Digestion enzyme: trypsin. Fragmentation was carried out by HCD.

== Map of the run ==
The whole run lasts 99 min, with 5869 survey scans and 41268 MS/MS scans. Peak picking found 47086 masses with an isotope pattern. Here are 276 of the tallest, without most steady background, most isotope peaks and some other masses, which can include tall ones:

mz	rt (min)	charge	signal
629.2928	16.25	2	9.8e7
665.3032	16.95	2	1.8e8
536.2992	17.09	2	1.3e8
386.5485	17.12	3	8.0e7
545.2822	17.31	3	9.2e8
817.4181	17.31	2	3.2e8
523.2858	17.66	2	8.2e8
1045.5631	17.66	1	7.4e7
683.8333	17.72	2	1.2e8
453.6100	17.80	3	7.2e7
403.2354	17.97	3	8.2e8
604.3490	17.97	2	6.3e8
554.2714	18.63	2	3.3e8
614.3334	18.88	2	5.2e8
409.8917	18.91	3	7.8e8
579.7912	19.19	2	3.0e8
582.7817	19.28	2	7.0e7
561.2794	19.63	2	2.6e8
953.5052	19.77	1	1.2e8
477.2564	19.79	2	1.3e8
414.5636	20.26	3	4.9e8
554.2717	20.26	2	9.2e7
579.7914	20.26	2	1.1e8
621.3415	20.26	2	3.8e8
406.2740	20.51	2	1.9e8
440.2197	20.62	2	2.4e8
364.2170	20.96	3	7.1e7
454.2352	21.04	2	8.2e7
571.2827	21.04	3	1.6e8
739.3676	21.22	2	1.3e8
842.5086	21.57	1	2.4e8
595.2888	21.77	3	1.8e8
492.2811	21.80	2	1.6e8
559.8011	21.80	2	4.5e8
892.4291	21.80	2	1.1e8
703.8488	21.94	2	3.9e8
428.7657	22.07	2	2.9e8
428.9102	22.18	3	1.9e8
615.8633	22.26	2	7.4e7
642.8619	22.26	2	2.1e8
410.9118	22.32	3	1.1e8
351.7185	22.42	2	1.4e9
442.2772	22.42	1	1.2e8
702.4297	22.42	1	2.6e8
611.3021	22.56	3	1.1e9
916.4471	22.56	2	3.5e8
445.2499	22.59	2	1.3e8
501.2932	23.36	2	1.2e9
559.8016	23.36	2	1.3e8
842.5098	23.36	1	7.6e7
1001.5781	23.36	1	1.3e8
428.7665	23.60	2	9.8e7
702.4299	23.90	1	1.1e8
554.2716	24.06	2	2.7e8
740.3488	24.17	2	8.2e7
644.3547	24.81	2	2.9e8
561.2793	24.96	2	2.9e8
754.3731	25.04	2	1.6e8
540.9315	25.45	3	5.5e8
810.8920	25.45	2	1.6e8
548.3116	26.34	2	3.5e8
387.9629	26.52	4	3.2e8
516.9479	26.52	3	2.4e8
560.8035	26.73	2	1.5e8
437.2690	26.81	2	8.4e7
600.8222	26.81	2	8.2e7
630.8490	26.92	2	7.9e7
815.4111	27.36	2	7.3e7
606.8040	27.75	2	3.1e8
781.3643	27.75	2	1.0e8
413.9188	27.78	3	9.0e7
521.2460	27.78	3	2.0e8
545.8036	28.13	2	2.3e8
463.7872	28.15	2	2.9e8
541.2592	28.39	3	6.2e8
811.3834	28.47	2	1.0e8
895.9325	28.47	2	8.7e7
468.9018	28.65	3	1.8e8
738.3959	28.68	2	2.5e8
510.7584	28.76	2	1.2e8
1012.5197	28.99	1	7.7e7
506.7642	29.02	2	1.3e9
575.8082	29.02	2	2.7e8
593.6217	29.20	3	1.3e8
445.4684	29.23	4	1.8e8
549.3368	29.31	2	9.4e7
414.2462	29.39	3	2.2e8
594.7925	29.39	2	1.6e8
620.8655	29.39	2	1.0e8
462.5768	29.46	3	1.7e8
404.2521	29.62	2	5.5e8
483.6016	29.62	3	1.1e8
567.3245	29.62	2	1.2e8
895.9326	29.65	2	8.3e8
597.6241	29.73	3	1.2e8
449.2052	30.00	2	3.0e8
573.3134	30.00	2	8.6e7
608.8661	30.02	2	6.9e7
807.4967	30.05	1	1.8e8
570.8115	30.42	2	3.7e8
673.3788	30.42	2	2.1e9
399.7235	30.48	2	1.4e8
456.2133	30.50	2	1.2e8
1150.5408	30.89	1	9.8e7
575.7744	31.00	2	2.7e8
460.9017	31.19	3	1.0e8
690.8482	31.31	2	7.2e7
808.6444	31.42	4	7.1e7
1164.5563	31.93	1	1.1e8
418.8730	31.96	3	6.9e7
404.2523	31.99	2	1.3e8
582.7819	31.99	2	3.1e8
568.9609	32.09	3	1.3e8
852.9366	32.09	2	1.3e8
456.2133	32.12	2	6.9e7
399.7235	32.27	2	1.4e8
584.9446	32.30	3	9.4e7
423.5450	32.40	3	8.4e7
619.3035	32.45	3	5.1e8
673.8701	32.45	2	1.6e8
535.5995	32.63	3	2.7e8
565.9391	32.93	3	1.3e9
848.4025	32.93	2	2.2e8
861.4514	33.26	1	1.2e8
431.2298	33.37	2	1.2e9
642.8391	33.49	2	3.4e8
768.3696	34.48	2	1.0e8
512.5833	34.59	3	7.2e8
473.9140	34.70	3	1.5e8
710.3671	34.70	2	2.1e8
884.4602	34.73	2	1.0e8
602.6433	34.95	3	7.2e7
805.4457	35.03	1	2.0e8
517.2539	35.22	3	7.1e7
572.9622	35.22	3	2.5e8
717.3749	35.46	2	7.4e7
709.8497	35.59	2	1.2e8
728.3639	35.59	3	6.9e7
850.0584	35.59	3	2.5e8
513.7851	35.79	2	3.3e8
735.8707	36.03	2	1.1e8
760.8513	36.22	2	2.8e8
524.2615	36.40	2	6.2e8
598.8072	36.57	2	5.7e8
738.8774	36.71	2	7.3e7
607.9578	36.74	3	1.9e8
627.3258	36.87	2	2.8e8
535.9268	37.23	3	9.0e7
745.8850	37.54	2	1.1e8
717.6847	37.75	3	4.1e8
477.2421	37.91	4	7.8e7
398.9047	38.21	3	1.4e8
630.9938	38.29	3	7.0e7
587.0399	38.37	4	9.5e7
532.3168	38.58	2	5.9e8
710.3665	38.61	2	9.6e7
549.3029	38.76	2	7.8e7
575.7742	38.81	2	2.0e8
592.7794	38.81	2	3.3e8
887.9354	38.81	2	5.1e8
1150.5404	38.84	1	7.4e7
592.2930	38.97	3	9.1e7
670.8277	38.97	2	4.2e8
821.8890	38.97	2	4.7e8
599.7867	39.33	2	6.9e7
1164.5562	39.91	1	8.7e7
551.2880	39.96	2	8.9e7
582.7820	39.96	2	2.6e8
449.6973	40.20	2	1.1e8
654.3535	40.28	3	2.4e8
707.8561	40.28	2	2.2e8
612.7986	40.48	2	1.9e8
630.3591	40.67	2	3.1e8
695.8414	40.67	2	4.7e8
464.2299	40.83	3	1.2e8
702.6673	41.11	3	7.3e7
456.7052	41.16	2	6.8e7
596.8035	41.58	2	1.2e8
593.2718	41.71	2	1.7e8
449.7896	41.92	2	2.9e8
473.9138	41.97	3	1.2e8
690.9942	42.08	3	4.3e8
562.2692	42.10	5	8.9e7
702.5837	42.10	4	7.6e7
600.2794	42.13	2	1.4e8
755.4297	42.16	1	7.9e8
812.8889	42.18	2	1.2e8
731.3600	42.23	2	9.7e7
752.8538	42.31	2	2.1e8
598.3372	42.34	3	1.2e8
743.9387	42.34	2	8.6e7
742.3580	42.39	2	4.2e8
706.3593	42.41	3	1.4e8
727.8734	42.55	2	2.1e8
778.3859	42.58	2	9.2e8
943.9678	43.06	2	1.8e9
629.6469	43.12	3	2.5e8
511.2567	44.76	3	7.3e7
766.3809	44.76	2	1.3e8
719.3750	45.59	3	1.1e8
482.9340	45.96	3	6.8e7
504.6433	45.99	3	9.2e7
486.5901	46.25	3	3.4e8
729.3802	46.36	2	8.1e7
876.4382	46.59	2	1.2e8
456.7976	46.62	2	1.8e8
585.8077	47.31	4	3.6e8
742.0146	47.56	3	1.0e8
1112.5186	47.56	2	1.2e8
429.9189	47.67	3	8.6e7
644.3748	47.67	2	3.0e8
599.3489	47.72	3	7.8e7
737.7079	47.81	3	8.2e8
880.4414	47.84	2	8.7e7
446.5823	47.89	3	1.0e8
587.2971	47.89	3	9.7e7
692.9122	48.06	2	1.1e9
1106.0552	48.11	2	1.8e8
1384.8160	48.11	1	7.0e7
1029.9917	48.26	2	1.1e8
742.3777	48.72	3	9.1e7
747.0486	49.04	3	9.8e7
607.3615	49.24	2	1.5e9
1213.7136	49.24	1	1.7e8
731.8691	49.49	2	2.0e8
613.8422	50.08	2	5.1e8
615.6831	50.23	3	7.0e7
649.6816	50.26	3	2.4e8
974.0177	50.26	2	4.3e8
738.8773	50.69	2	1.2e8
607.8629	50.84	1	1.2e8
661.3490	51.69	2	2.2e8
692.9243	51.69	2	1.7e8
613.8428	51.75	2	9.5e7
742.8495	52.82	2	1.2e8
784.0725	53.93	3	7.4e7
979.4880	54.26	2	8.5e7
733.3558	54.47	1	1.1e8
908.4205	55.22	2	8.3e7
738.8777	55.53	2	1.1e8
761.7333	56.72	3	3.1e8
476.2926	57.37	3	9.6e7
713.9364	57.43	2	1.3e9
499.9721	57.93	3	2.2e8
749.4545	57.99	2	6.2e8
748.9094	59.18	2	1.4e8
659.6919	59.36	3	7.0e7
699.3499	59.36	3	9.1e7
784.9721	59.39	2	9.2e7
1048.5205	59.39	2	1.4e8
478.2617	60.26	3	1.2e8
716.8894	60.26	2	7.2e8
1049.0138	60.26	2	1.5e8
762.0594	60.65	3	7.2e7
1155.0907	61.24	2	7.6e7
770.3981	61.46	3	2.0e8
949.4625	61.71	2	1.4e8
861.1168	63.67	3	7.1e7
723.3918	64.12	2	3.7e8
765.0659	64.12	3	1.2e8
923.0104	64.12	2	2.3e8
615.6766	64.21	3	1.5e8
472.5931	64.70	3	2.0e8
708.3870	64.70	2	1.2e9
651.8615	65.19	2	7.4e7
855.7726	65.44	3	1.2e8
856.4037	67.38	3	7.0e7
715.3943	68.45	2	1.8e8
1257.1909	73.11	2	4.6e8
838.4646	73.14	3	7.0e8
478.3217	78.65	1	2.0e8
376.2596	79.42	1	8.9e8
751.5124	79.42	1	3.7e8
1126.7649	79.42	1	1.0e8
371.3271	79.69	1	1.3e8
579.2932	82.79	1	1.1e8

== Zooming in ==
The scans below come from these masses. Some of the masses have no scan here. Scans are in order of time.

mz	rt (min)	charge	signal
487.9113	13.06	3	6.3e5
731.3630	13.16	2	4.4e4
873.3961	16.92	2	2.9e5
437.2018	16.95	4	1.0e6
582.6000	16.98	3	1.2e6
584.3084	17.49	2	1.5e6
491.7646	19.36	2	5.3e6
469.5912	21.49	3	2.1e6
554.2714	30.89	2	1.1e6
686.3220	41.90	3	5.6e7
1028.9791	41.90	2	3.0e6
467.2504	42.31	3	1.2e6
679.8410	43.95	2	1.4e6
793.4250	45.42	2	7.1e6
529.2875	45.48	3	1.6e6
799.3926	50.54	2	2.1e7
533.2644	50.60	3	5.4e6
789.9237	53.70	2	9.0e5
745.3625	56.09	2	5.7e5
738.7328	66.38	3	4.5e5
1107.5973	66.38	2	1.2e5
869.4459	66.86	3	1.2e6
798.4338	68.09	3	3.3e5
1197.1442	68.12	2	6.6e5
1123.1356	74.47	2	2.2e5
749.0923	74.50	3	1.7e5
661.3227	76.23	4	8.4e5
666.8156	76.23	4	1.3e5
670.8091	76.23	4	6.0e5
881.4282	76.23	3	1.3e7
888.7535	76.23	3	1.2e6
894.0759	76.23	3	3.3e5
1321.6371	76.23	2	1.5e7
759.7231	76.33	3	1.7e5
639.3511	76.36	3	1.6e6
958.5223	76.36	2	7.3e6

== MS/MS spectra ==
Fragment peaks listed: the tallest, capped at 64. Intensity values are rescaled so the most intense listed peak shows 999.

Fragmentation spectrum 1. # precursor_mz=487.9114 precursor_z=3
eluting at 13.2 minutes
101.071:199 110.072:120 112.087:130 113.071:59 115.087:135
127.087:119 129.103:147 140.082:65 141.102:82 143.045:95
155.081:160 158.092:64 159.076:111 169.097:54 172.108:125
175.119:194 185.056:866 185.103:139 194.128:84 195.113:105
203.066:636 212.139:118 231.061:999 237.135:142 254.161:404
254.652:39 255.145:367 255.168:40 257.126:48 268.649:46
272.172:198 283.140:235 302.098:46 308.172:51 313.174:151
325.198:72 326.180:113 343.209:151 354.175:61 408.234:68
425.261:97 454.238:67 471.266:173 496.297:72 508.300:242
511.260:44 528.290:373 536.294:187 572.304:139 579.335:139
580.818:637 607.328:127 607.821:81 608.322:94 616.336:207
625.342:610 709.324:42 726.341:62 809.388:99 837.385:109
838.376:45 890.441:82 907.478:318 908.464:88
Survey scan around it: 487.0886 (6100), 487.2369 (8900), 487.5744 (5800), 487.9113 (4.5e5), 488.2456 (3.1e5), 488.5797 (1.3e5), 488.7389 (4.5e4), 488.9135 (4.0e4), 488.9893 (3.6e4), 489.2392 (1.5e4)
Annotated peaks: 175.119 = y1, 272.172 = y2, 343.209 = y3, 172.108 = y3 2+, 471.266 = y4, 528.290 = y5, 625.342 = y6, 313.174 = y6 2+, 907.478 = y9, 454.238 = y9 2+, 580.818 = y11 2+, 616.336 = y12 2+, 231.061 = b2, 302.098 = b3, 709.324 = b7, 837.385 = b8, 158.092 = y1-NH3, 254.161 = y2-H2O, 255.145 = y2-NH3, 325.198 = y3-H2O, 326.180 = y3-NH3, 511.260 = y5-NH3, 890.441 = y9-NH3, 572.304 = y11-NH3 2+, 607.821 = y12-NH3 2+, 203.066 = a2, 809.388 = a8, 127.087 = int PG-CO, 141.102 = int AP-CO, 155.081 = int PG, 169.097 = int AP, 257.126 = int GQA, 283.140 = int PGQ, 354.175 = int PGQA, 408.234 = int PRPG, 536.294 = int PRPGQ, 101.071 = Q immonium, 112.087 = R-NH3 immonium, 608.322 = y12-NH3 2+ M+1
Proposed sequence: DDAPRPGQPGQAPR
Conf.: firm

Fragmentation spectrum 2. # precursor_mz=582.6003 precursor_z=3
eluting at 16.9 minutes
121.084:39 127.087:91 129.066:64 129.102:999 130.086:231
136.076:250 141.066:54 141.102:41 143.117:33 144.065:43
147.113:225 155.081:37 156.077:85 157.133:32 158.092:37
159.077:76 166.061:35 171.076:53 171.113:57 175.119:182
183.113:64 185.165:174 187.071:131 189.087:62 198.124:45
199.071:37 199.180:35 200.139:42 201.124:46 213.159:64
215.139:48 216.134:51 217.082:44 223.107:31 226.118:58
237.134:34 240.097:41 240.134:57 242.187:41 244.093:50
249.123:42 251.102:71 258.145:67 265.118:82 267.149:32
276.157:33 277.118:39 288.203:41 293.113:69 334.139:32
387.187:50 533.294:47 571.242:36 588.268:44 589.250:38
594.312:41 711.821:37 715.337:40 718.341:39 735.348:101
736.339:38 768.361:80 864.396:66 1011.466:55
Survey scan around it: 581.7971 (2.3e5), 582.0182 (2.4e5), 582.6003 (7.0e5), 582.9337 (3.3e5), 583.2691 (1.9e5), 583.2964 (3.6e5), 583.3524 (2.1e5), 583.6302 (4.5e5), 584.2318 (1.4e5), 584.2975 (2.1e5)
Annotated peaks: 147.113 = y1, 276.157 = y2, 533.294 = y4, 267.149 = y4 2+, 735.348 = y6, 864.396 = y7, 1011.466 = y8, 216.134 = b2, 588.268 = b6, 129.102 = y1-H2O, 130.086 = y1-NH3, 258.145 = y2-H2O, 387.187 = y3-H2O, 198.124 = b2-H2O, 571.242 = b6-NH3, 244.093 = int GEG, 334.139 = int GEF
Proposed sequence: SKGEGEFFESDKEEK
Conf.: firm

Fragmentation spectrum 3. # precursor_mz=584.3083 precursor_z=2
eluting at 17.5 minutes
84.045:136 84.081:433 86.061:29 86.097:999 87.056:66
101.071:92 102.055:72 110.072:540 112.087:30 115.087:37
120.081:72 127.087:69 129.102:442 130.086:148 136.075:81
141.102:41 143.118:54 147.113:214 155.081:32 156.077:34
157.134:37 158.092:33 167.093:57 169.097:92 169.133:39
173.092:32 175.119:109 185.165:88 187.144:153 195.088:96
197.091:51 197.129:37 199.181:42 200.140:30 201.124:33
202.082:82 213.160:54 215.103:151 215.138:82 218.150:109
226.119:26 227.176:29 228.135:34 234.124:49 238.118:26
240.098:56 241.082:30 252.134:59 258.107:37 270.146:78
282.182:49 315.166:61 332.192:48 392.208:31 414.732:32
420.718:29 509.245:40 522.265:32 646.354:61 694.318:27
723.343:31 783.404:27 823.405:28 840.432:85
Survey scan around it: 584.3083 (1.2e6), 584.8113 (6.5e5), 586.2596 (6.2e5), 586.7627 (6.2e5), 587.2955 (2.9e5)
Annotated peaks: 147.113 = y1, 218.150 = y2, 332.192 = y3, 646.354 = y6, 783.404 = y7, 392.208 = y7 2+, 840.432 = y8, 420.718 = y8 2+, 215.103 = b2, 522.265 = b5, 723.343 = b7, 129.102 = y1-H2O, 130.086 = y1-NH3, 200.140 = y2-H2O, 201.124 = y2-NH3, 315.166 = y3-NH3, 823.405 = y8-NH3, 197.091 = b2-H2O, 86.061 = a1, 167.093 = int GH-CO, 187.144 = int TI-CO, 195.088 = int GH, 197.129 = int TI-H2O, 202.082 = int SN, 215.138 = int TI, 228.135 = int NL, 84.081 = K-NH3 immonium, 86.097 = L/I immonium, 87.056 = N immonium, 110.072 = H immonium
Proposed sequence: (+42.01)-ATIGHSNLNAK
Conf.: firm

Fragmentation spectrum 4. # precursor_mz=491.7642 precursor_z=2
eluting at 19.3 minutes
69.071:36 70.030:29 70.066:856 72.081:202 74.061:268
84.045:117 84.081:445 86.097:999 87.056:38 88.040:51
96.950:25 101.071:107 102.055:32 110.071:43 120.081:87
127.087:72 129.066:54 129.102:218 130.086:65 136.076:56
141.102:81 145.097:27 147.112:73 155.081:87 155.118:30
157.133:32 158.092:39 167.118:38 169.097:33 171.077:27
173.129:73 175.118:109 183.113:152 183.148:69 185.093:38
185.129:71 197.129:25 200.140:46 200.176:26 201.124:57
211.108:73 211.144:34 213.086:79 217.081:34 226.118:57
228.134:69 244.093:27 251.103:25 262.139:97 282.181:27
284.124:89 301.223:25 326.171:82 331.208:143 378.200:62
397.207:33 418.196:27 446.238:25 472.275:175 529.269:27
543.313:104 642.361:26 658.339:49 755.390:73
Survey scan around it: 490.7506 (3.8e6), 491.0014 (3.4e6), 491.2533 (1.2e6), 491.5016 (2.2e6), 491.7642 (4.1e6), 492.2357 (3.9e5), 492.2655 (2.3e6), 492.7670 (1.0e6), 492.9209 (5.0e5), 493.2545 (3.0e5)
Annotated peaks: 147.112 = y1, 262.139 = y2, 472.275 = y4, 543.313 = y5, 658.339 = y6, 755.390 = y7, 378.200 = y7 2+, 228.134 = b2, 129.102 = y1-H2O, 130.086 = y1-NH3, 211.108 = b2-NH3, 200.140 = a2, 141.102 = int AP-CO, 169.097 = int AP, 183.148 = int PL-CO, 185.093 = int PD-CO, 211.144 = int PL, 213.086 = int PD, 282.181 = int APL, 284.124 = int PDA, 326.171 = int PLD, 397.207 = int DAPL, 70.066 = P immonium, 84.081 = K-NH3 immonium, 86.097 = L/I immonium, 87.056 = N immonium, 88.040 = D immonium
Proposed sequence: INPDAPLDK
Conf.: firm

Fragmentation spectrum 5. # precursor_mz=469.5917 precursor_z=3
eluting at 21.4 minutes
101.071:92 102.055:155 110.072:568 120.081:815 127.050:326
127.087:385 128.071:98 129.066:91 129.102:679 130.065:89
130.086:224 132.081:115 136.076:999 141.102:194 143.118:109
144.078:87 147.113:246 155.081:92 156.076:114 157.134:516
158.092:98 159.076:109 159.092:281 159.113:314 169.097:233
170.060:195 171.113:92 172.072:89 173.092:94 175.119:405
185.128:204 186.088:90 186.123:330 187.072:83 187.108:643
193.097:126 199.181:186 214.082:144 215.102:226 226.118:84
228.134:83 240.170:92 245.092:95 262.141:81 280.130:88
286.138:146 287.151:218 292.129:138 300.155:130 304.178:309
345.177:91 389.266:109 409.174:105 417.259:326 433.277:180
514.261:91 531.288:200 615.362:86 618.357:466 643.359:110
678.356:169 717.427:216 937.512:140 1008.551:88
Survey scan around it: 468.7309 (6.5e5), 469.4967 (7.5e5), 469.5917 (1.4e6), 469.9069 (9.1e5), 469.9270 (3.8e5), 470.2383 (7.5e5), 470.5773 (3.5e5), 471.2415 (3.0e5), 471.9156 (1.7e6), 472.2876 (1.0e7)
Annotated peaks: 147.113 = y1, 433.277 = y3, 618.357 = y5, 717.427 = y6, 937.512 = y8, 1008.551 = y9, 185.128 = b2, 300.155 = b3, 129.102 = y1-H2O, 130.086 = y1-NH3, 157.134 = a2, 228.134 = int VAG, 286.138 = int ADV, 292.129 = int AGY, 101.071 = Q immonium, 136.076 = Y immonium
Proposed sequence: LADVAGYVGQK(+57.02)TK
Conf.: fair

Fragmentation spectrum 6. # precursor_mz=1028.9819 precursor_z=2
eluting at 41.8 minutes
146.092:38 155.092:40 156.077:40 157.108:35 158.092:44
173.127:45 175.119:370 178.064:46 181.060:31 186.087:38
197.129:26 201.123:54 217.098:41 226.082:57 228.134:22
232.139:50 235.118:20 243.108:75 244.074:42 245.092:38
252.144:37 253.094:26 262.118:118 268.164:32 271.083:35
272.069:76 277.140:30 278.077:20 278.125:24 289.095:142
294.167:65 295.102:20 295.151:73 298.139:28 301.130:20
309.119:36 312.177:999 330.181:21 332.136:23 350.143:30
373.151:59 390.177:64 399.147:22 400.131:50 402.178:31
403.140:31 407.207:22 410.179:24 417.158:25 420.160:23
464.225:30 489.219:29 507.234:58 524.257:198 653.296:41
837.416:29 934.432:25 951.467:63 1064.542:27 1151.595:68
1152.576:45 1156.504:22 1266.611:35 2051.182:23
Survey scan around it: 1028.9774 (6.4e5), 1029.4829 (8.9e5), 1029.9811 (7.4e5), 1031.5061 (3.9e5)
Annotated peaks: 175.119 = y1, 312.177 = y2, 524.257 = y4, 653.296 = y5, 837.416 = y7, 951.467 = y8, 1064.542 = y9, 1151.595 = y10, 1266.611 = y11, 262.118 = b2, 390.177 = b3, 157.108 = y1-H2O, 158.092 = y1-NH3, 294.167 = y2-H2O, 295.151 = y2-NH3, 410.179 = y3-NH3, 507.234 = y4-NH3, 934.432 = y8-NH3, 245.092 = b2-NH3, 373.151 = b3-NH3, 173.127 = int SI-CO, 186.087 = int NA, 201.123 = int SI, 228.134 = int IN, 243.108 = int NQ, 253.094 = int DH, 289.095 = int QC(+57.02), 350.143 = int PDH, 402.178 = int C(+57.02)QL, 403.140 = int NQC(+57.02)
Proposed sequence: FNQC(+57.02)QLDSINALEPDHR
Conf.: firm

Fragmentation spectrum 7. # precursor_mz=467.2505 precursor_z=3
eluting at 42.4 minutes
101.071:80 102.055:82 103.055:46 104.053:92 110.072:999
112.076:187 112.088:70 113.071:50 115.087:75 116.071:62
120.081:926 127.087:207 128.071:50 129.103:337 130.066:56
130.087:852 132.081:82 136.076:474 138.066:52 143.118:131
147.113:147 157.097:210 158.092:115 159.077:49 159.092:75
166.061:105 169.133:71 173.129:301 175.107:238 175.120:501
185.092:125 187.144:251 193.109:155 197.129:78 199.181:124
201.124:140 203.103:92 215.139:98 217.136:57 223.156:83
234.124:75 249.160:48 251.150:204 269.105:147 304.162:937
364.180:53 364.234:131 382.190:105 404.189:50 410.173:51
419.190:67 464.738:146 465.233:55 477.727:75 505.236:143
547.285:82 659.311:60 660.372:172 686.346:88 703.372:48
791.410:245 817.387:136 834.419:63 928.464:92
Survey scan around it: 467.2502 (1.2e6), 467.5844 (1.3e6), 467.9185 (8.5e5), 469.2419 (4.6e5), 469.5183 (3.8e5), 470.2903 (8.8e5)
Annotated peaks: no assignments
Proposed sequence: no peptide assigned

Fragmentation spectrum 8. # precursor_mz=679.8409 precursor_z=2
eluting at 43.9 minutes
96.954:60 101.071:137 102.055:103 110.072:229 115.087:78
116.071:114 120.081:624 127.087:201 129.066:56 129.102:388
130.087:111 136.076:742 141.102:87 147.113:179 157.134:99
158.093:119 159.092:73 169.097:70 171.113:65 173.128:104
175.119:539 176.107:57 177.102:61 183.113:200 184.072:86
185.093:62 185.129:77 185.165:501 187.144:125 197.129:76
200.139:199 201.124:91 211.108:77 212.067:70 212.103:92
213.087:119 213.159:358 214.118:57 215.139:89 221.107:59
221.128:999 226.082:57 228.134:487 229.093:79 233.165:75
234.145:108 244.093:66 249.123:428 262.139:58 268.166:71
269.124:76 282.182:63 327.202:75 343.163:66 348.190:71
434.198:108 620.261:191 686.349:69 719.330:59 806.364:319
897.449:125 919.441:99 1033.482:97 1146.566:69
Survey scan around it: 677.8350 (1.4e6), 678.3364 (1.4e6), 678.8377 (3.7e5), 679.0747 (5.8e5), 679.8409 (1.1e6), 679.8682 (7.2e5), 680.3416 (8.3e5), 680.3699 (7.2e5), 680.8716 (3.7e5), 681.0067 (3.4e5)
Annotated peaks: 147.113 = y1, 234.145 = y2, 686.349 = y6, 897.449 = y8, 249.123 = b2, 348.190 = b3, 129.102 = y1-H2O, 130.087 = y1-NH3, 221.128 = a2, 269.124 = int PNG, 120.081 = F immonium
Proposed sequence: TFVNPNGFTFSK
Conf.: firm

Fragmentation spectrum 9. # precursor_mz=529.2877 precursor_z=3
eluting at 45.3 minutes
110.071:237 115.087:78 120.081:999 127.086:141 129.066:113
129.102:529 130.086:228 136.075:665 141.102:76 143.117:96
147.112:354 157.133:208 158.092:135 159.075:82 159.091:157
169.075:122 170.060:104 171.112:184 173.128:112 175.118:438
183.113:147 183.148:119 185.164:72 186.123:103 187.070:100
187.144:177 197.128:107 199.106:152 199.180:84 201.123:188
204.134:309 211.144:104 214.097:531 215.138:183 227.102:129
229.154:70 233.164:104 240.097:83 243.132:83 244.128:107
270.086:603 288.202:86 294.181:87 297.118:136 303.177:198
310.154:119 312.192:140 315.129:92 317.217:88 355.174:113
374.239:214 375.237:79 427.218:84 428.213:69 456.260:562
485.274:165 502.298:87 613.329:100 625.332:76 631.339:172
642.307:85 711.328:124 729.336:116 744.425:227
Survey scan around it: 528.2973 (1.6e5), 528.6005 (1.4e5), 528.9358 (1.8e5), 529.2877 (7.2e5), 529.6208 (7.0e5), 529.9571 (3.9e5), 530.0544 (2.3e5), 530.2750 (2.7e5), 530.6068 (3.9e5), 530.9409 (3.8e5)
Annotated peaks: 147.112 = y1, 204.134 = y2, 317.217 = y3, 374.239 = y4, 502.298 = y5, 631.339 = y6, 744.425 = y7, 199.106 = b2, 312.192 = b3, 642.307 = b6, 729.336 = b7, 129.102 = y1-H2O, 130.086 = y1-NH3, 186.123 = y2-H2O, 485.274 = y5-NH3, 613.329 = y6-H2O, 294.181 = b3-H2O, 711.328 = b7-H2O, 171.112 = a2, 297.118 = int EQG-H2O, 315.129 = int EQG, 427.218 = int PLTD, 428.213 = int IEQG
Proposed sequence: TPLTDNSIIEQGLGK
Conf.: firm

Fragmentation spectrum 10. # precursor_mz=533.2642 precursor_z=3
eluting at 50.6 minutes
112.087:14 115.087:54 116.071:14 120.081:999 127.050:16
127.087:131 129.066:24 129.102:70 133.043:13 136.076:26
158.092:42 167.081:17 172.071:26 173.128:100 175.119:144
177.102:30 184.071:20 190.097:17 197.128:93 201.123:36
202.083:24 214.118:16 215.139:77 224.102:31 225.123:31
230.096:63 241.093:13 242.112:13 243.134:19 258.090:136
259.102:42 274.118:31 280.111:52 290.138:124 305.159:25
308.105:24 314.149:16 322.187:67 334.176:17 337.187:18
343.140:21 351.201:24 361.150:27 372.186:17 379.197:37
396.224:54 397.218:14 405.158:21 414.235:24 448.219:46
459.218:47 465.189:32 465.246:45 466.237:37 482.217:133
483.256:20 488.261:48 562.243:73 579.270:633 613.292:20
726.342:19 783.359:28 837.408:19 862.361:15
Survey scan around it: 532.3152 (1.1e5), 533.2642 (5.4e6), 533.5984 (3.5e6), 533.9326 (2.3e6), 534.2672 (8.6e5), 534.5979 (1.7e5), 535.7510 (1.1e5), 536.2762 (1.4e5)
Annotated peaks: 175.119 = y1, 322.187 = y2, 482.217 = y3, 579.270 = y4, 290.138 = y4 2+, 726.342 = y5, 783.359 = y6, 243.134 = b2, 414.235 = b3, 158.092 = y1-NH3, 305.159 = y2-NH3, 465.189 = y3-NH3, 562.243 = y4-NH3, 225.123 = b2-H2O, 396.224 = b3-H2O, 483.256 = b4-H2O, 215.139 = a2, 172.071 = int NG, 173.128 = int SI-CO, 184.071 = int SN-H2O, 201.123 = int SI, 202.083 = int SN, 230.096 = int PC(+57.02)-CO, 241.093 = int SNG-H2O, 258.090 = int PC(+57.02), 259.102 = int SNG, 280.111 = int C(+57.02)F-CO, 308.105 = int C(+57.02)F, 372.186 = int ISNG, 405.158 = int FPC(+57.02), 112.087 = R-NH3 immonium, 120.081 = F immonium, 133.043 = C(cam) immonium
Proposed sequence: EIK(+43.01)SISNGFPC(+57.02)FR
Conf.: good

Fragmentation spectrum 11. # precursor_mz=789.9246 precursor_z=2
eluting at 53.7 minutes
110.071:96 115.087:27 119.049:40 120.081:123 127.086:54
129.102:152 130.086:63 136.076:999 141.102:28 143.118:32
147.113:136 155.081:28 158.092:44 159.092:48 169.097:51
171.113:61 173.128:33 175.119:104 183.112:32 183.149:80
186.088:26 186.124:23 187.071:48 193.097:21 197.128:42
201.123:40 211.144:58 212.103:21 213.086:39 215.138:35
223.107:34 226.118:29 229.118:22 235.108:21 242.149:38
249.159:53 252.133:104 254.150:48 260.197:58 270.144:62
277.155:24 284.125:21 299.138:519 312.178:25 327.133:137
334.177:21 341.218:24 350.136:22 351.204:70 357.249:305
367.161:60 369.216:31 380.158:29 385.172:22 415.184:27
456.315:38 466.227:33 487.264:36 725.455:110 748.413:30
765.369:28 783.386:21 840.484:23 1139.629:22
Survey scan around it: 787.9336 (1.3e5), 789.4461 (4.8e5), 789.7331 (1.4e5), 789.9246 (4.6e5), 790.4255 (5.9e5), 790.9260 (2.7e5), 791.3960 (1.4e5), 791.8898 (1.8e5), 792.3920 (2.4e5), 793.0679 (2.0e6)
Annotated peaks: 147.113 = y1, 260.197 = y2, 357.249 = y3, 456.315 = y4, 725.455 = y7, 840.484 = y8, 1139.629 = y11, 327.133 = b2, 129.102 = y1-H2O, 130.086 = y1-NH3, 299.138 = a2, 141.102 = int PA-CO, 143.118 = int IG-CO, 169.097 = int PA, 171.113 = int IG, 173.128 = int TV-CO, 183.112 = int TV-H2O, 183.149 = int PL-CO, 187.071 = int GE, 197.128 = int VP, 201.123 = int TV, 211.144 = int PL, 213.086 = int DP, 229.118 = int ID, 249.159 = int YI-CO, 252.133 = int PAT-H2O, 270.144 = int PAT, 277.155 = int YI, 284.125 = int DPA, 334.177 = int YIG, 369.216 = int PATV, 385.172 = int DPAT, 415.184 = int GEID, 136.076 = Y immonium
Proposed sequence: YYIGEIDPATVPLK
Conf.: firm

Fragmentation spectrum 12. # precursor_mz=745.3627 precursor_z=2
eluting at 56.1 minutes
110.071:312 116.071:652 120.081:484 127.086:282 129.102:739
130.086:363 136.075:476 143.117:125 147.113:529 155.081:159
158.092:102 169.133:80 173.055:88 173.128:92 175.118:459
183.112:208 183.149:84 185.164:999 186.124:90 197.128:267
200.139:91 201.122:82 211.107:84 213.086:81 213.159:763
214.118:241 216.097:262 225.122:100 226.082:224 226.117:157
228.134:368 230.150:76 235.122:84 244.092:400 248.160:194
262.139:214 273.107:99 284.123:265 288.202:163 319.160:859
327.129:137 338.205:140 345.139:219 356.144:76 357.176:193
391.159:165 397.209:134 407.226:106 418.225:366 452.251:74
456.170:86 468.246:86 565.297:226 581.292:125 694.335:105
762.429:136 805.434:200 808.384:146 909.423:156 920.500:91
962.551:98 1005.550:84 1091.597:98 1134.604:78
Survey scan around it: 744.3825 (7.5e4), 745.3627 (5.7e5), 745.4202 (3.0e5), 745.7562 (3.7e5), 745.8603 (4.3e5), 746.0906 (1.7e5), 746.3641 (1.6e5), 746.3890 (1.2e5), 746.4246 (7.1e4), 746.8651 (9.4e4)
Annotated peaks: 147.113 = y1, 262.139 = y2, 319.160 = y3, 418.225 = y4, 565.297 = y5, 694.335 = y6, 808.384 = y7, 909.423 = y8, 225.122 = b2, 338.205 = b3, 452.251 = b4, 581.292 = b5, 129.102 = y1-H2O, 130.086 = y1-NH3, 197.128 = a2, 327.129 = int NET-H2O, 345.139 = int NET, 357.176 = int LNE, 391.159 = int NEF, 120.081 = F immonium
Proposed sequence: (-17.03)-QLLNETNEFVGDK
Conf.: firm

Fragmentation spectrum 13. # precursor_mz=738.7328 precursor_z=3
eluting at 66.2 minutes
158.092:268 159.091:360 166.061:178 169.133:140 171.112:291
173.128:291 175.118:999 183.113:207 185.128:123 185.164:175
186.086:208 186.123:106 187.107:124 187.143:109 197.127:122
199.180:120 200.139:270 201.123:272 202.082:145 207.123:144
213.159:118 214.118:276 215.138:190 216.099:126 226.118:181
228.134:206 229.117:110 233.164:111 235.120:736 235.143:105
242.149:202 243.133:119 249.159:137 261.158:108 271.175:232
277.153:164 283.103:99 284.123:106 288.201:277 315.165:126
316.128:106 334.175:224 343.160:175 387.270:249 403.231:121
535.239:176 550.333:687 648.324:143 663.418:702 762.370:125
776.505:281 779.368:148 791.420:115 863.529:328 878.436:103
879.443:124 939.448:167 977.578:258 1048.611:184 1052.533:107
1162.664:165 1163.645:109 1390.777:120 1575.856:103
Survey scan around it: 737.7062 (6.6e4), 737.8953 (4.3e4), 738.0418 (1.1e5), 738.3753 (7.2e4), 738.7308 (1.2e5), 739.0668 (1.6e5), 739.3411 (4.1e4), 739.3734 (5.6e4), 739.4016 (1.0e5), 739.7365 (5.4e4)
Annotated peaks: 175.118 = y1, 288.201 = y2, 387.270 = y3, 550.333 = y4, 663.418 = y5, 776.505 = y6, 863.529 = y7, 977.578 = y8, 1048.611 = y9, 1162.664 = y10, 1575.856 = y13, 171.112 = b2, 334.175 = b3, 939.448 = b8, 1052.533 = b9, 158.092 = y1-NH3, 271.175 = y2-NH3, 173.128 = int SL-CO, 183.113 = int SL-H2O, 185.164 = int VI-CO, 186.086 = int NA, 200.139 = int NI-CO, 201.123 = int SL, 202.082 = int NS, 207.123 = int PH-CO, 213.159 = int VI, 228.134 = int NI, 235.120 = int PH, 249.159 = int IY-CO, 277.153 = int IY, 315.165 = int NSL, 535.239 = int PHWN, 648.324 = int PHWNI, 762.370 = int PHWNIN, 159.091 = W immonium
Proposed sequence: GIYAPHWNINANSLLYVIR
Conf.: firm

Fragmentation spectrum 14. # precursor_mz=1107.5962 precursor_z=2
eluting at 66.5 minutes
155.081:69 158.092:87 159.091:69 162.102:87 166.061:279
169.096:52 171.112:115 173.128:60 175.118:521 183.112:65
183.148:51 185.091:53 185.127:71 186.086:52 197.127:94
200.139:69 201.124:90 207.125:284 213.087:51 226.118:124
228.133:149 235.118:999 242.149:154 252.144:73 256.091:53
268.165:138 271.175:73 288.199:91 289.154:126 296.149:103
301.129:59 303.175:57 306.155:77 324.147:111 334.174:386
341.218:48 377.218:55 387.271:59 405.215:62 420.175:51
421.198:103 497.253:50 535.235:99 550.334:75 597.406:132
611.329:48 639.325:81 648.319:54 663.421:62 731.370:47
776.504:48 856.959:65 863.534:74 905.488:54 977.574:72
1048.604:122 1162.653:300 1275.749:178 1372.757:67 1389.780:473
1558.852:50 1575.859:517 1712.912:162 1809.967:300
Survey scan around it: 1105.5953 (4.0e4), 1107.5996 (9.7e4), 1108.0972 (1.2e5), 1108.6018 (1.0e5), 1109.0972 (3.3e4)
The same neutral mass as scan 13, in a different charge state and at about the same time. Recurring here: that scan's y4, y5, y6, y7, y8, y9, y10 and y13.
Annotated peaks: 175.118 = y1, 288.199 = y2, 387.271 = y3, 550.334 = y4, 663.421 = y5, 776.504 = y6, 863.534 = y7, 977.574 = y8, 1048.604 = y9, 1162.653 = y10, 1275.749 = y11, 1389.780 = y12, 1575.859 = y13, 1712.912 = y14, 856.959 = y14 2+, 1809.967 = y15, 905.488 = y15 2+, 171.112 = b2, 334.174 = b3, 405.215 = b4, 639.325 = b6, 158.092 = y1-NH3, 271.175 = y2-NH3, 1372.757 = y12-NH3, 1558.852 = y13-NH3, 377.218 = a4, 611.329 = a6, 169.096 = int AP, 173.128 = int SL-CO, 183.112 = int SL-H2O, 186.086 = int NA, 200.139 = int NI-CO, 201.124 = int SL, 207.125 = int PH-CO, 228.133 = int NI, 235.118 = int PH, 296.149 = int HW-CO, 301.129 = int WN, 306.155 = int APH, 324.147 = int HW, 421.198 = int PHW, 648.319 = int PHWNI, 159.091 = W immonium
Proposed sequence: GIYAPHWNINANSLLYVIR
Conf.: firm

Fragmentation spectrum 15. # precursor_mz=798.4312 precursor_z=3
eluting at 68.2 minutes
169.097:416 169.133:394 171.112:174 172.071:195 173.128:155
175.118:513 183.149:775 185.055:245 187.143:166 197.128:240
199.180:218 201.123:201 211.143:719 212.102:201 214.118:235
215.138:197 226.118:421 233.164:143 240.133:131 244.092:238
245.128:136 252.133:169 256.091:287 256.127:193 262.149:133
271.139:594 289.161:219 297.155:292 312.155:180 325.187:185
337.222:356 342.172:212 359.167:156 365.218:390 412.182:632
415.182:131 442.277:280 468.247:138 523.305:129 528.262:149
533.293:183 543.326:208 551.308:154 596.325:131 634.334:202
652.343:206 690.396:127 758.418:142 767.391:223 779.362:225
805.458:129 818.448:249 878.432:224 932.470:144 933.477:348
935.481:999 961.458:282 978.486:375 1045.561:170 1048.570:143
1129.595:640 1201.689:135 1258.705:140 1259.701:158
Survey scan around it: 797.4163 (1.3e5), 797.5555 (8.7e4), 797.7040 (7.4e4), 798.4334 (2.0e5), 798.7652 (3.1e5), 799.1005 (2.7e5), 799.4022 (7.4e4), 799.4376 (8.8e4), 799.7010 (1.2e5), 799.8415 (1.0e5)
Annotated peaks: 175.118 = y1, 442.277 = y4, 543.326 = y5, 690.396 = y6, 818.448 = y7, 933.477 = y8, 1129.595 = y10, 199.180 = a2
Proposed sequence: LLDELGIPAQDVPVDQFTPLGR
Conf.: good

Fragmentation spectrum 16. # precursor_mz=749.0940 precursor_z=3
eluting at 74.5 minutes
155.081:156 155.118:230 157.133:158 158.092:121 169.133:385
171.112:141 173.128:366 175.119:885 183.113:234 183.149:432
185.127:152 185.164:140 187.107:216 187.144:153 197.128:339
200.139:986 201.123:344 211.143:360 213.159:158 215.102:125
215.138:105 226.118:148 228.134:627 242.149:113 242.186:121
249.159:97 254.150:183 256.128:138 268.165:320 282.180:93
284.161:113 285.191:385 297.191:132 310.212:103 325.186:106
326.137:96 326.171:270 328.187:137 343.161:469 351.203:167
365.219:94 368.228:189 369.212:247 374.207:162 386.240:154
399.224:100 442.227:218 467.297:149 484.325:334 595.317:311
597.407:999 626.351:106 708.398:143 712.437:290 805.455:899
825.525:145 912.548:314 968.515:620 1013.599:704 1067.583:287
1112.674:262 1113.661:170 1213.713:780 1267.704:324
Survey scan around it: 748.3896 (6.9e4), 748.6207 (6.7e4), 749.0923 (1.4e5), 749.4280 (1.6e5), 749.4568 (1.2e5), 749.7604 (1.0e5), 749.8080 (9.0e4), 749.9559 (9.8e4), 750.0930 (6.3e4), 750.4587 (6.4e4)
Annotated peaks: 175.119 = y1, 595.317 = y5, 708.398 = y6, 805.455 = y7, 968.515 = y8, 1067.583 = y9, 1267.704 = y11, 228.134 = b2, 343.161 = b3, 442.227 = b4, 626.351 = b6, 158.092 = y1-NH3, 326.137 = b3-NH3, 200.139 = a2, 226.118 = int AGP, 242.149 = int LAG, 254.150 = int GPV, 325.186 = int AGPV, 328.187 = int IDV, 374.207 = int YPL, 399.224 = int DVLA
Proposed sequence: NIDVLAGPVVSLVYPLYASVR
Conf.: firm

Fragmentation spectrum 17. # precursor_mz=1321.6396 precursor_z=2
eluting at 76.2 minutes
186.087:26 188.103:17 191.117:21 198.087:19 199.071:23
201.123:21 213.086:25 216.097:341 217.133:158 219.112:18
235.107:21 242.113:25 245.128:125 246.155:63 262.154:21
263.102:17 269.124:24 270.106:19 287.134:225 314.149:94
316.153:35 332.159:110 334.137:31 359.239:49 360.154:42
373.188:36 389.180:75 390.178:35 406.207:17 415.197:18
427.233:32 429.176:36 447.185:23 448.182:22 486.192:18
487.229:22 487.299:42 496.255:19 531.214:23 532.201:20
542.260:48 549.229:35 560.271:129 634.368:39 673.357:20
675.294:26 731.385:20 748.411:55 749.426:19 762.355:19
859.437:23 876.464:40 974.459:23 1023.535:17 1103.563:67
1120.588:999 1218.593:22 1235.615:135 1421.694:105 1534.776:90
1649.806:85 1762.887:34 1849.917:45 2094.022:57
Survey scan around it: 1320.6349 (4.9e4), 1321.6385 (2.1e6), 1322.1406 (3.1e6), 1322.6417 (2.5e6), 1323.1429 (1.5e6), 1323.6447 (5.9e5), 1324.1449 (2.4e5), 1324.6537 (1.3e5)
Annotated peaks: 246.155 = y2, 359.239 = y3, 487.299 = y4, 634.368 = y5, 748.411 = y6, 876.464 = y7, 1023.535 = y8, 1120.588 = y9, 1235.615 = y10, 1421.694 = y11, 1534.776 = y12, 1649.806 = y13, 1762.887 = y14, 1849.917 = y15, 2094.022 = y17, 216.097 = b2, 287.134 = b3, 549.229 = b5, 731.385 = y6-NH3, 859.437 = y7-NH3, 1103.563 = y9-NH3, 1218.593 = y10-NH3, 198.087 = b2-H2O, 199.071 = b2-NH3, 269.124 = b3-H2O, 270.106 = b3-NH3, 531.214 = b5-H2O, 532.201 = b5-NH3, 188.103 = a2, 186.087 = int NA, 191.117 = int AF-CO, 201.123 = int SL, 213.086 = int DP, 217.133 = int PF-CO, 219.112 = int AF, 235.107 = int FS, 245.128 = int PF, 263.102 = int FD, 314.149 = int PFS-H2O, 332.159 = int PFS, 334.137 = int AFD, 360.154 = int FDP, 373.188 = int PFQ, 390.178 = int FQN, 415.197 = int DLW, 447.185 = int DPFS, 448.182 = int NAFD, 487.229 = int PFQN, 560.271 = int PFSLD, 673.357 = int PFSLDL, 762.355 = int PFQNFQ
Proposed sequence: TNAFDPFSLDLWDPFQNFQLAR
Conf.: firm

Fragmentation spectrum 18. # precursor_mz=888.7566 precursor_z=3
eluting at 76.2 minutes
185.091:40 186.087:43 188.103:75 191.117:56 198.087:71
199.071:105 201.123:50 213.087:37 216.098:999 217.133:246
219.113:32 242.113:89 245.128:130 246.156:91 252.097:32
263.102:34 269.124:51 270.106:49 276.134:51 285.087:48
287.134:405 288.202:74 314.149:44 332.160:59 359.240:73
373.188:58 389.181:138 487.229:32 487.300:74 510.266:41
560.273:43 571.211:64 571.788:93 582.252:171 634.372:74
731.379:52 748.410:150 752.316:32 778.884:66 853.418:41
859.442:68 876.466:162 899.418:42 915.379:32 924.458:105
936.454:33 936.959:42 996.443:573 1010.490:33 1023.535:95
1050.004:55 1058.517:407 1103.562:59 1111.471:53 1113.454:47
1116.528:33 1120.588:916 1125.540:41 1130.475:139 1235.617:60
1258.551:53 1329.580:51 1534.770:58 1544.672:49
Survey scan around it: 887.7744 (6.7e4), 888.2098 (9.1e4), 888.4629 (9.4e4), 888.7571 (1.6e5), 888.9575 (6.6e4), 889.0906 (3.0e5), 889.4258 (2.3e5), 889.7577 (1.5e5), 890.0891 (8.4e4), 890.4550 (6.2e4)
Compared with scan 17, the neutral mass is about 21.98 Da heavier. The peaks in common include that scan's y4, y5, y6, y7, y8, y9, y10 and y12.
Annotated peaks: 246.156 = y2, 359.240 = y3, 487.300 = y4, 634.372 = y5, 748.410 = y6, 876.466 = y7, 1023.535 = y8, 1120.588 = y9, 1235.617 = y10, 1534.770 = y12, 936.454 = y15 2+, 1058.517 = y17 2+, 216.098 = b2, 287.134 = b3, 1130.475 = b10, 1544.672 = b13, 731.379 = y6-NH3, 859.442 = y7-NH3, 1103.562 = y9-NH3, 1050.004 = y17-NH3 2+, 198.087 = b2-H2O, 199.071 = b2-NH3, 269.124 = b3-H2O, 270.106 = b3-NH3, 1113.454 = b10-NH3, 188.103 = a2, 185.091 = int DP-CO, 186.087 = int NA, 191.117 = int AF-CO, 201.123 = int SL, 213.087 = int DP, 217.133 = int PF-CO, 219.113 = int AF, 245.128 = int PF, 263.102 = int FD, 276.134 = int FQ, 314.149 = int PFS-H2O, 332.160 = int PFS, 373.188 = int PFQ, 487.229 = int PFQN, 582.252 = int PFSLD(+21.98), 936.959 = y15 2+ M+1
Proposed sequence: TNAFDPFSLDLWDPFQNFQLAR + a sodium ion in place of a proton (+21.982 Da) (site open)
Conf.: good

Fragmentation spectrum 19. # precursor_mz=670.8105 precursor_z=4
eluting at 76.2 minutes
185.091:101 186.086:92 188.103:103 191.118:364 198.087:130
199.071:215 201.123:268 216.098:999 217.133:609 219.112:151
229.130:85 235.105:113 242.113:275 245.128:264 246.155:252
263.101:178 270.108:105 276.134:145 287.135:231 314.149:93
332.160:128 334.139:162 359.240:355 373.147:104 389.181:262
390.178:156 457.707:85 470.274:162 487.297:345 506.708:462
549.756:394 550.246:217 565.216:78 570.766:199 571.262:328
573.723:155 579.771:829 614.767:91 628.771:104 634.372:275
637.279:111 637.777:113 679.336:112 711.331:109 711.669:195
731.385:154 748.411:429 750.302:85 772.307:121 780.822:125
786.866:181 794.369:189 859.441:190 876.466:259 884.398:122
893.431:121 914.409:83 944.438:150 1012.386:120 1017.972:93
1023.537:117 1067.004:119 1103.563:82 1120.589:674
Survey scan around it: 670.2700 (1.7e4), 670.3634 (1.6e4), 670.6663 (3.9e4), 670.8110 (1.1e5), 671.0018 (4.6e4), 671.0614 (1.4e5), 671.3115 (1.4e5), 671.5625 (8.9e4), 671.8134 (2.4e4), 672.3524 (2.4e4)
Relative to scan 17, this peptide measures about 37.95 Da heavier. The peaks in common include that scan's y2, y3, y4, y5, y6, y7, y8 and y9.
Annotated peaks: 246.155 = y2, 359.240 = y3, 487.297 = y4, 634.372 = y5, 748.411 = y6, 876.466 = y7, 1023.537 = y8, 1120.589 = y9, 637.279 = y10 2+, 786.866 = y12 2+, 944.438 = y15 2+, 1017.972 = y16 2+, 216.098 = b2, 287.135 = b3, 229.130 = y2-NH3, 470.274 = y4-NH3, 731.385 = y6-NH3, 859.441 = y7-NH3, 1103.563 = y9-NH3, 628.771 = y10-NH3 2+, 198.087 = b2-H2O, 199.071 = b2-NH3, 270.108 = b3-NH3, 188.103 = a2, 186.086 = int NA, 191.118 = int AF-CO, 201.123 = int SL, 217.133 = int PF-CO, 219.112 = int AF, 245.128 = int PF, 263.101 = int FD, 276.134 = int FQ, 314.149 = int PFS-H2O, 332.160 = int PFS, 334.139 = int AFD, 390.178 = int FQN, 637.777 = y10 2+ M+1
Proposed sequence: TNAFDPFSLDLWDPFQNFQLAR and a calcium ion in place of two protons (+37.947 Da), position not fixed by the fragments
Conf.: good

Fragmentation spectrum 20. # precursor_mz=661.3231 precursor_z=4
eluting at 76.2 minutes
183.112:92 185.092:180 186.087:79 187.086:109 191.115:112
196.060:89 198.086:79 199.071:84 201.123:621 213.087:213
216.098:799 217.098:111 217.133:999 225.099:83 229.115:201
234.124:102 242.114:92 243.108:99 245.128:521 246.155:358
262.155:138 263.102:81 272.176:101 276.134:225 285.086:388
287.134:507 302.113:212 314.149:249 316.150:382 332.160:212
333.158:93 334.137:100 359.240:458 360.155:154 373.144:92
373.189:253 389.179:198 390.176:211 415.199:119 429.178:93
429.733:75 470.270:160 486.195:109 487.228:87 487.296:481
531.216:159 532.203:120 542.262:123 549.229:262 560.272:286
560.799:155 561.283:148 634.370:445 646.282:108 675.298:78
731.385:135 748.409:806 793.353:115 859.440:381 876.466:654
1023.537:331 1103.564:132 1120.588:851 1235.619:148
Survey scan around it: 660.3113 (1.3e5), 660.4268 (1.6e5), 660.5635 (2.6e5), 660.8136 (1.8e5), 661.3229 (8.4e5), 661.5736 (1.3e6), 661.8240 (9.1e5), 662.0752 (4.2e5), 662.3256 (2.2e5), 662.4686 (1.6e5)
Same neutral mass as scan 17, at another charge and at about the same time. Recurring here: that scan's y3, y4, y5, y6, y7, y8, y9 and y10.
Annotated peaks: 246.155 = y2, 359.240 = y3, 487.296 = y4, 634.370 = y5, 748.409 = y6, 876.466 = y7, 1023.537 = y8, 1120.588 = y9, 560.799 = y9 2+, 1235.619 = y10, 216.098 = b2, 287.134 = b3, 549.229 = b5, 646.282 = b6, 793.353 = b7, 470.270 = y4-NH3, 731.385 = y6-NH3, 859.440 = y7-NH3, 1103.564 = y9-NH3, 198.086 = b2-H2O, 199.071 = b2-NH3, 531.216 = b5-H2O, 532.203 = b5-NH3, 183.112 = int SL-H2O, 185.092 = int DP-CO, 186.087 = int NA, 201.123 = int SL, 213.087 = int DP, 217.133 = int PF-CO, 243.108 = int QN, 245.128 = int PF, 263.102 = int FD, 276.134 = int FQ, 302.113 = int WD, 314.149 = int PFS-H2O, 316.150 = int SLD, 332.160 = int PFS, 333.158 = int NAF, 334.137 = int AFD, 360.155 = int FDP, 373.189 = int PFQ, 390.176 = int FQN, 415.199 = int DLW, 487.228 = int PFQN, 560.272 = int PFSLD, 217.098 = b2 M+1
Proposed sequence: TNAFDPFSLDLWDPFQNFQLAR
Conf.: firm

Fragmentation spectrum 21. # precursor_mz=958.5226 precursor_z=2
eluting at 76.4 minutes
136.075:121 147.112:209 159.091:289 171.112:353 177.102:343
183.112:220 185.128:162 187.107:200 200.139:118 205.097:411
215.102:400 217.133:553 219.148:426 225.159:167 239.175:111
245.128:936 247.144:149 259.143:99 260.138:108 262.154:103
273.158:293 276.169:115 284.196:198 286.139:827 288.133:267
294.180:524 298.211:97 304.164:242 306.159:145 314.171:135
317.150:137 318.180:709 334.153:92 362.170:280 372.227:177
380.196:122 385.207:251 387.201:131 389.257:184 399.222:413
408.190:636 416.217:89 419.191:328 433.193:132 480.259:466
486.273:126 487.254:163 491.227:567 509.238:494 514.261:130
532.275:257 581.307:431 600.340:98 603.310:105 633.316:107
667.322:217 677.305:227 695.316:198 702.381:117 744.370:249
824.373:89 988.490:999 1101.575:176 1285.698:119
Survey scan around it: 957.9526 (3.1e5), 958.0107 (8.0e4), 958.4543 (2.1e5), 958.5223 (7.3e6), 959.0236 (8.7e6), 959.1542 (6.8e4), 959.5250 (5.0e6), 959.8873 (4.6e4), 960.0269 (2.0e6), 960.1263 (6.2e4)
Annotated peaks: 147.112 = y1, 294.180 = y2, 480.259 = y3, 581.307 = y4, 744.370 = y5, 988.490 = y7, 1101.575 = y8, 1285.698 = y10, 171.112 = b2, 318.180 = b3, 532.275 = b5, 702.381 = b7, 276.169 = y2-H2O, 514.261 = b5-H2O, 284.196 = int VAL, 286.139 = int DVA, 298.211 = int ALI, 304.164 = int GFV, 314.171 = int VDV, 362.170 = int FVD, 385.207 = int VDVA, 399.222 = int DVAL, 408.190 = int PFY, 419.191 = int GFVD, 509.238 = int PFYT, 695.316 = int PFYTW, 136.075 = Y immonium, 159.091 = W immonium
Proposed sequence: LGFVDVALIPFYTWFK
Conf.: firm

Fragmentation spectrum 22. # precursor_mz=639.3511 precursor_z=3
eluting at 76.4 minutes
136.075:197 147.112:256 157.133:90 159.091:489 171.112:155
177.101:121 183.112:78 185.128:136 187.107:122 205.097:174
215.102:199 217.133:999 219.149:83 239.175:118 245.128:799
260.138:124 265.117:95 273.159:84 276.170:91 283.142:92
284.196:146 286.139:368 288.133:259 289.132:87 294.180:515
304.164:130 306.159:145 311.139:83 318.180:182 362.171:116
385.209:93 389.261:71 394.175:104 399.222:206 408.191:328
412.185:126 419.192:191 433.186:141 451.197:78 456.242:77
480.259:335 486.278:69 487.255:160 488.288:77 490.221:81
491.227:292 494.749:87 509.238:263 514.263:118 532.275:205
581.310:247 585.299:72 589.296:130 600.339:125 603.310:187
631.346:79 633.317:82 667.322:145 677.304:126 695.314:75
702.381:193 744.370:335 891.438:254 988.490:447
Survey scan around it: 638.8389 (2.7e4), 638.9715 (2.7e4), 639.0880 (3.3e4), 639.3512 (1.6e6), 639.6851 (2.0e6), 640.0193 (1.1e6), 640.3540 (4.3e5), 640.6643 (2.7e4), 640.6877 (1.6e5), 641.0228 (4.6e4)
The same neutral mass as scan 21, at another charge and at about the same time. The peaks in common include scan 21's b5, b7, y1, y2, y3, y4, y5 and y7.
Annotated peaks: 147.112 = y1, 294.180 = y2, 480.259 = y3, 581.310 = y4, 744.370 = y5, 891.438 = y6, 988.490 = y7, 494.749 = y7 2+, 171.112 = b2, 318.180 = b3, 532.275 = b5, 631.346 = b6, 702.381 = b7, 276.170 = y2-H2O, 514.263 = b5-H2O, 284.196 = int VAL, 286.139 = int DVA, 304.164 = int GFV, 362.171 = int FVD, 385.209 = int VDVA, 394.175 = int FYT-H2O, 399.222 = int DVAL, 408.191 = int PFY, 412.185 = int FYT, 419.192 = int GFVD, 433.186 = int YTW-H2O, 451.197 = int YTW, 509.238 = int PFYT, 695.314 = int PFYTW, 136.075 = Y immonium, 159.091 = W immonium
Proposed sequence: LGFVDVALIPFYTWFK
Conf.: firm

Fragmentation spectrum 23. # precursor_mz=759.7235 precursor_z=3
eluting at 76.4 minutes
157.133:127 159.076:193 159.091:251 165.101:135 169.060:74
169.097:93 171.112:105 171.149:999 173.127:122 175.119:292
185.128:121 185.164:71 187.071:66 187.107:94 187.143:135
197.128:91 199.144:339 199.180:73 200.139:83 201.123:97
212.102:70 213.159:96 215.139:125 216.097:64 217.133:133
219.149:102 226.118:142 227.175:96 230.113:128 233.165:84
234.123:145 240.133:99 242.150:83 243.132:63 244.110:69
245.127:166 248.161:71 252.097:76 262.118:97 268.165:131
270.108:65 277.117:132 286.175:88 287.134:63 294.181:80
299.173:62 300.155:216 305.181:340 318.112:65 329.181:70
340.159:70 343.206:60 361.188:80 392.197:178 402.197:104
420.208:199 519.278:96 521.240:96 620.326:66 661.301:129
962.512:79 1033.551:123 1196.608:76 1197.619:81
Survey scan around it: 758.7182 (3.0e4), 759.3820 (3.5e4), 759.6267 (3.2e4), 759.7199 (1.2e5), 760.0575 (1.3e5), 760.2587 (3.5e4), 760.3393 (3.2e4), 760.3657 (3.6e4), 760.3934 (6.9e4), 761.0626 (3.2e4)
Annotated peaks: 248.161 = y2, 305.181 = y3, 420.208 = y4, 519.278 = y5, 620.326 = y6, 962.512 = y9, 1033.551 = y10, 1196.608 = y11, 171.112 = b2, 402.197 = y4-H2O, 240.133 = b3-H2O, 159.091 = W immonium, 1197.619 = y11 M+1
Proposed sequence: VASVAGWTATHYATQLTVDGTK
Conf.: tentative
Runners-up: VVSAAGWTATHYATQLTVDGTK (tentative)

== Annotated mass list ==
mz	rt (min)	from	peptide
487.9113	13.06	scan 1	DDAPRPGQPGQAPR
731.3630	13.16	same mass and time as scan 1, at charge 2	DDAPRPGQPGQAPR
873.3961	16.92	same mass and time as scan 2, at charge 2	SKGEGEFFESDKEEK
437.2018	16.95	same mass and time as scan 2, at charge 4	SKGEGEFFESDKEEK
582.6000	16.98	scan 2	SKGEGEFFESDKEEK
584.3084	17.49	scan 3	(+42.01)-ATIGHSNLNAK
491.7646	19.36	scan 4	INPDAPLDK
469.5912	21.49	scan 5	LADVAGYVGQK(+57.02)TK (uncertain)
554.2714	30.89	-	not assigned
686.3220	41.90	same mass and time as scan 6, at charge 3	FNQC(+57.02)QLDSINALEPDHR
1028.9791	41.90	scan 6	FNQC(+57.02)QLDSINALEPDHR
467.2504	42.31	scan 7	not assigned
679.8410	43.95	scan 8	TFVNPNGFTFSK
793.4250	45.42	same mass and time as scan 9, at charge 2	TPLTDNSIIEQGLGK
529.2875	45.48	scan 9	TPLTDNSIIEQGLGK
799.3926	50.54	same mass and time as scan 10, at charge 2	EIK(+43.01)SISNGFPC(+57.02)FR
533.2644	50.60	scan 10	EIK(+43.01)SISNGFPC(+57.02)FR
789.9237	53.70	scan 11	YYIGEIDPATVPLK
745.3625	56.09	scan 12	(-17.03)-QLLNETNEFVGDK
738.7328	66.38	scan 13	GIYAPHWNINANSLLYVIR
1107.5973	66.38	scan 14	GIYAPHWNINANSLLYVIR
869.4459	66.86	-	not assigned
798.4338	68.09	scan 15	LLDELGIPAQDVPVDQFTPLGR
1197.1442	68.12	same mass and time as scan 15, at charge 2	LLDELGIPAQDVPVDQFTPLGR
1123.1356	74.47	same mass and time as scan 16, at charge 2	NIDVLAGPVVSLVYPLYASVR
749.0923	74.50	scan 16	NIDVLAGPVVSLVYPLYASVR
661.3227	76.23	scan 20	TNAFDPFSLDLWDPFQNFQLAR
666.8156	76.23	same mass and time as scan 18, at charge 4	TNAFDPFSLDLWDPFQNFQLAR and a sodium ion in place of a proton (+21.982 Da), position not fixed by the fragments
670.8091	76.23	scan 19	TNAFDPFSLDLWDPFQNFQLAR plus a calcium ion in place of two protons (+37.947 Da), site not determined
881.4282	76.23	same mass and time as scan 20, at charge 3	TNAFDPFSLDLWDPFQNFQLAR
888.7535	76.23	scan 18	TNAFDPFSLDLWDPFQNFQLAR, carrying a sodium ion in place of a proton (+21.982 Da) at an undetermined site
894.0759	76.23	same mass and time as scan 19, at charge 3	TNAFDPFSLDLWDPFQNFQLAR + a calcium ion in place of two protons (+37.947 Da) (site open)
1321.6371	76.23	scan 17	TNAFDPFSLDLWDPFQNFQLAR
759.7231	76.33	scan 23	VASVAGWTATHYATQLTVDGTK (uncertain)
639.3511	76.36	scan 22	LGFVDVALIPFYTWFK
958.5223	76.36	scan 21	LGFVDVALIPFYTWFK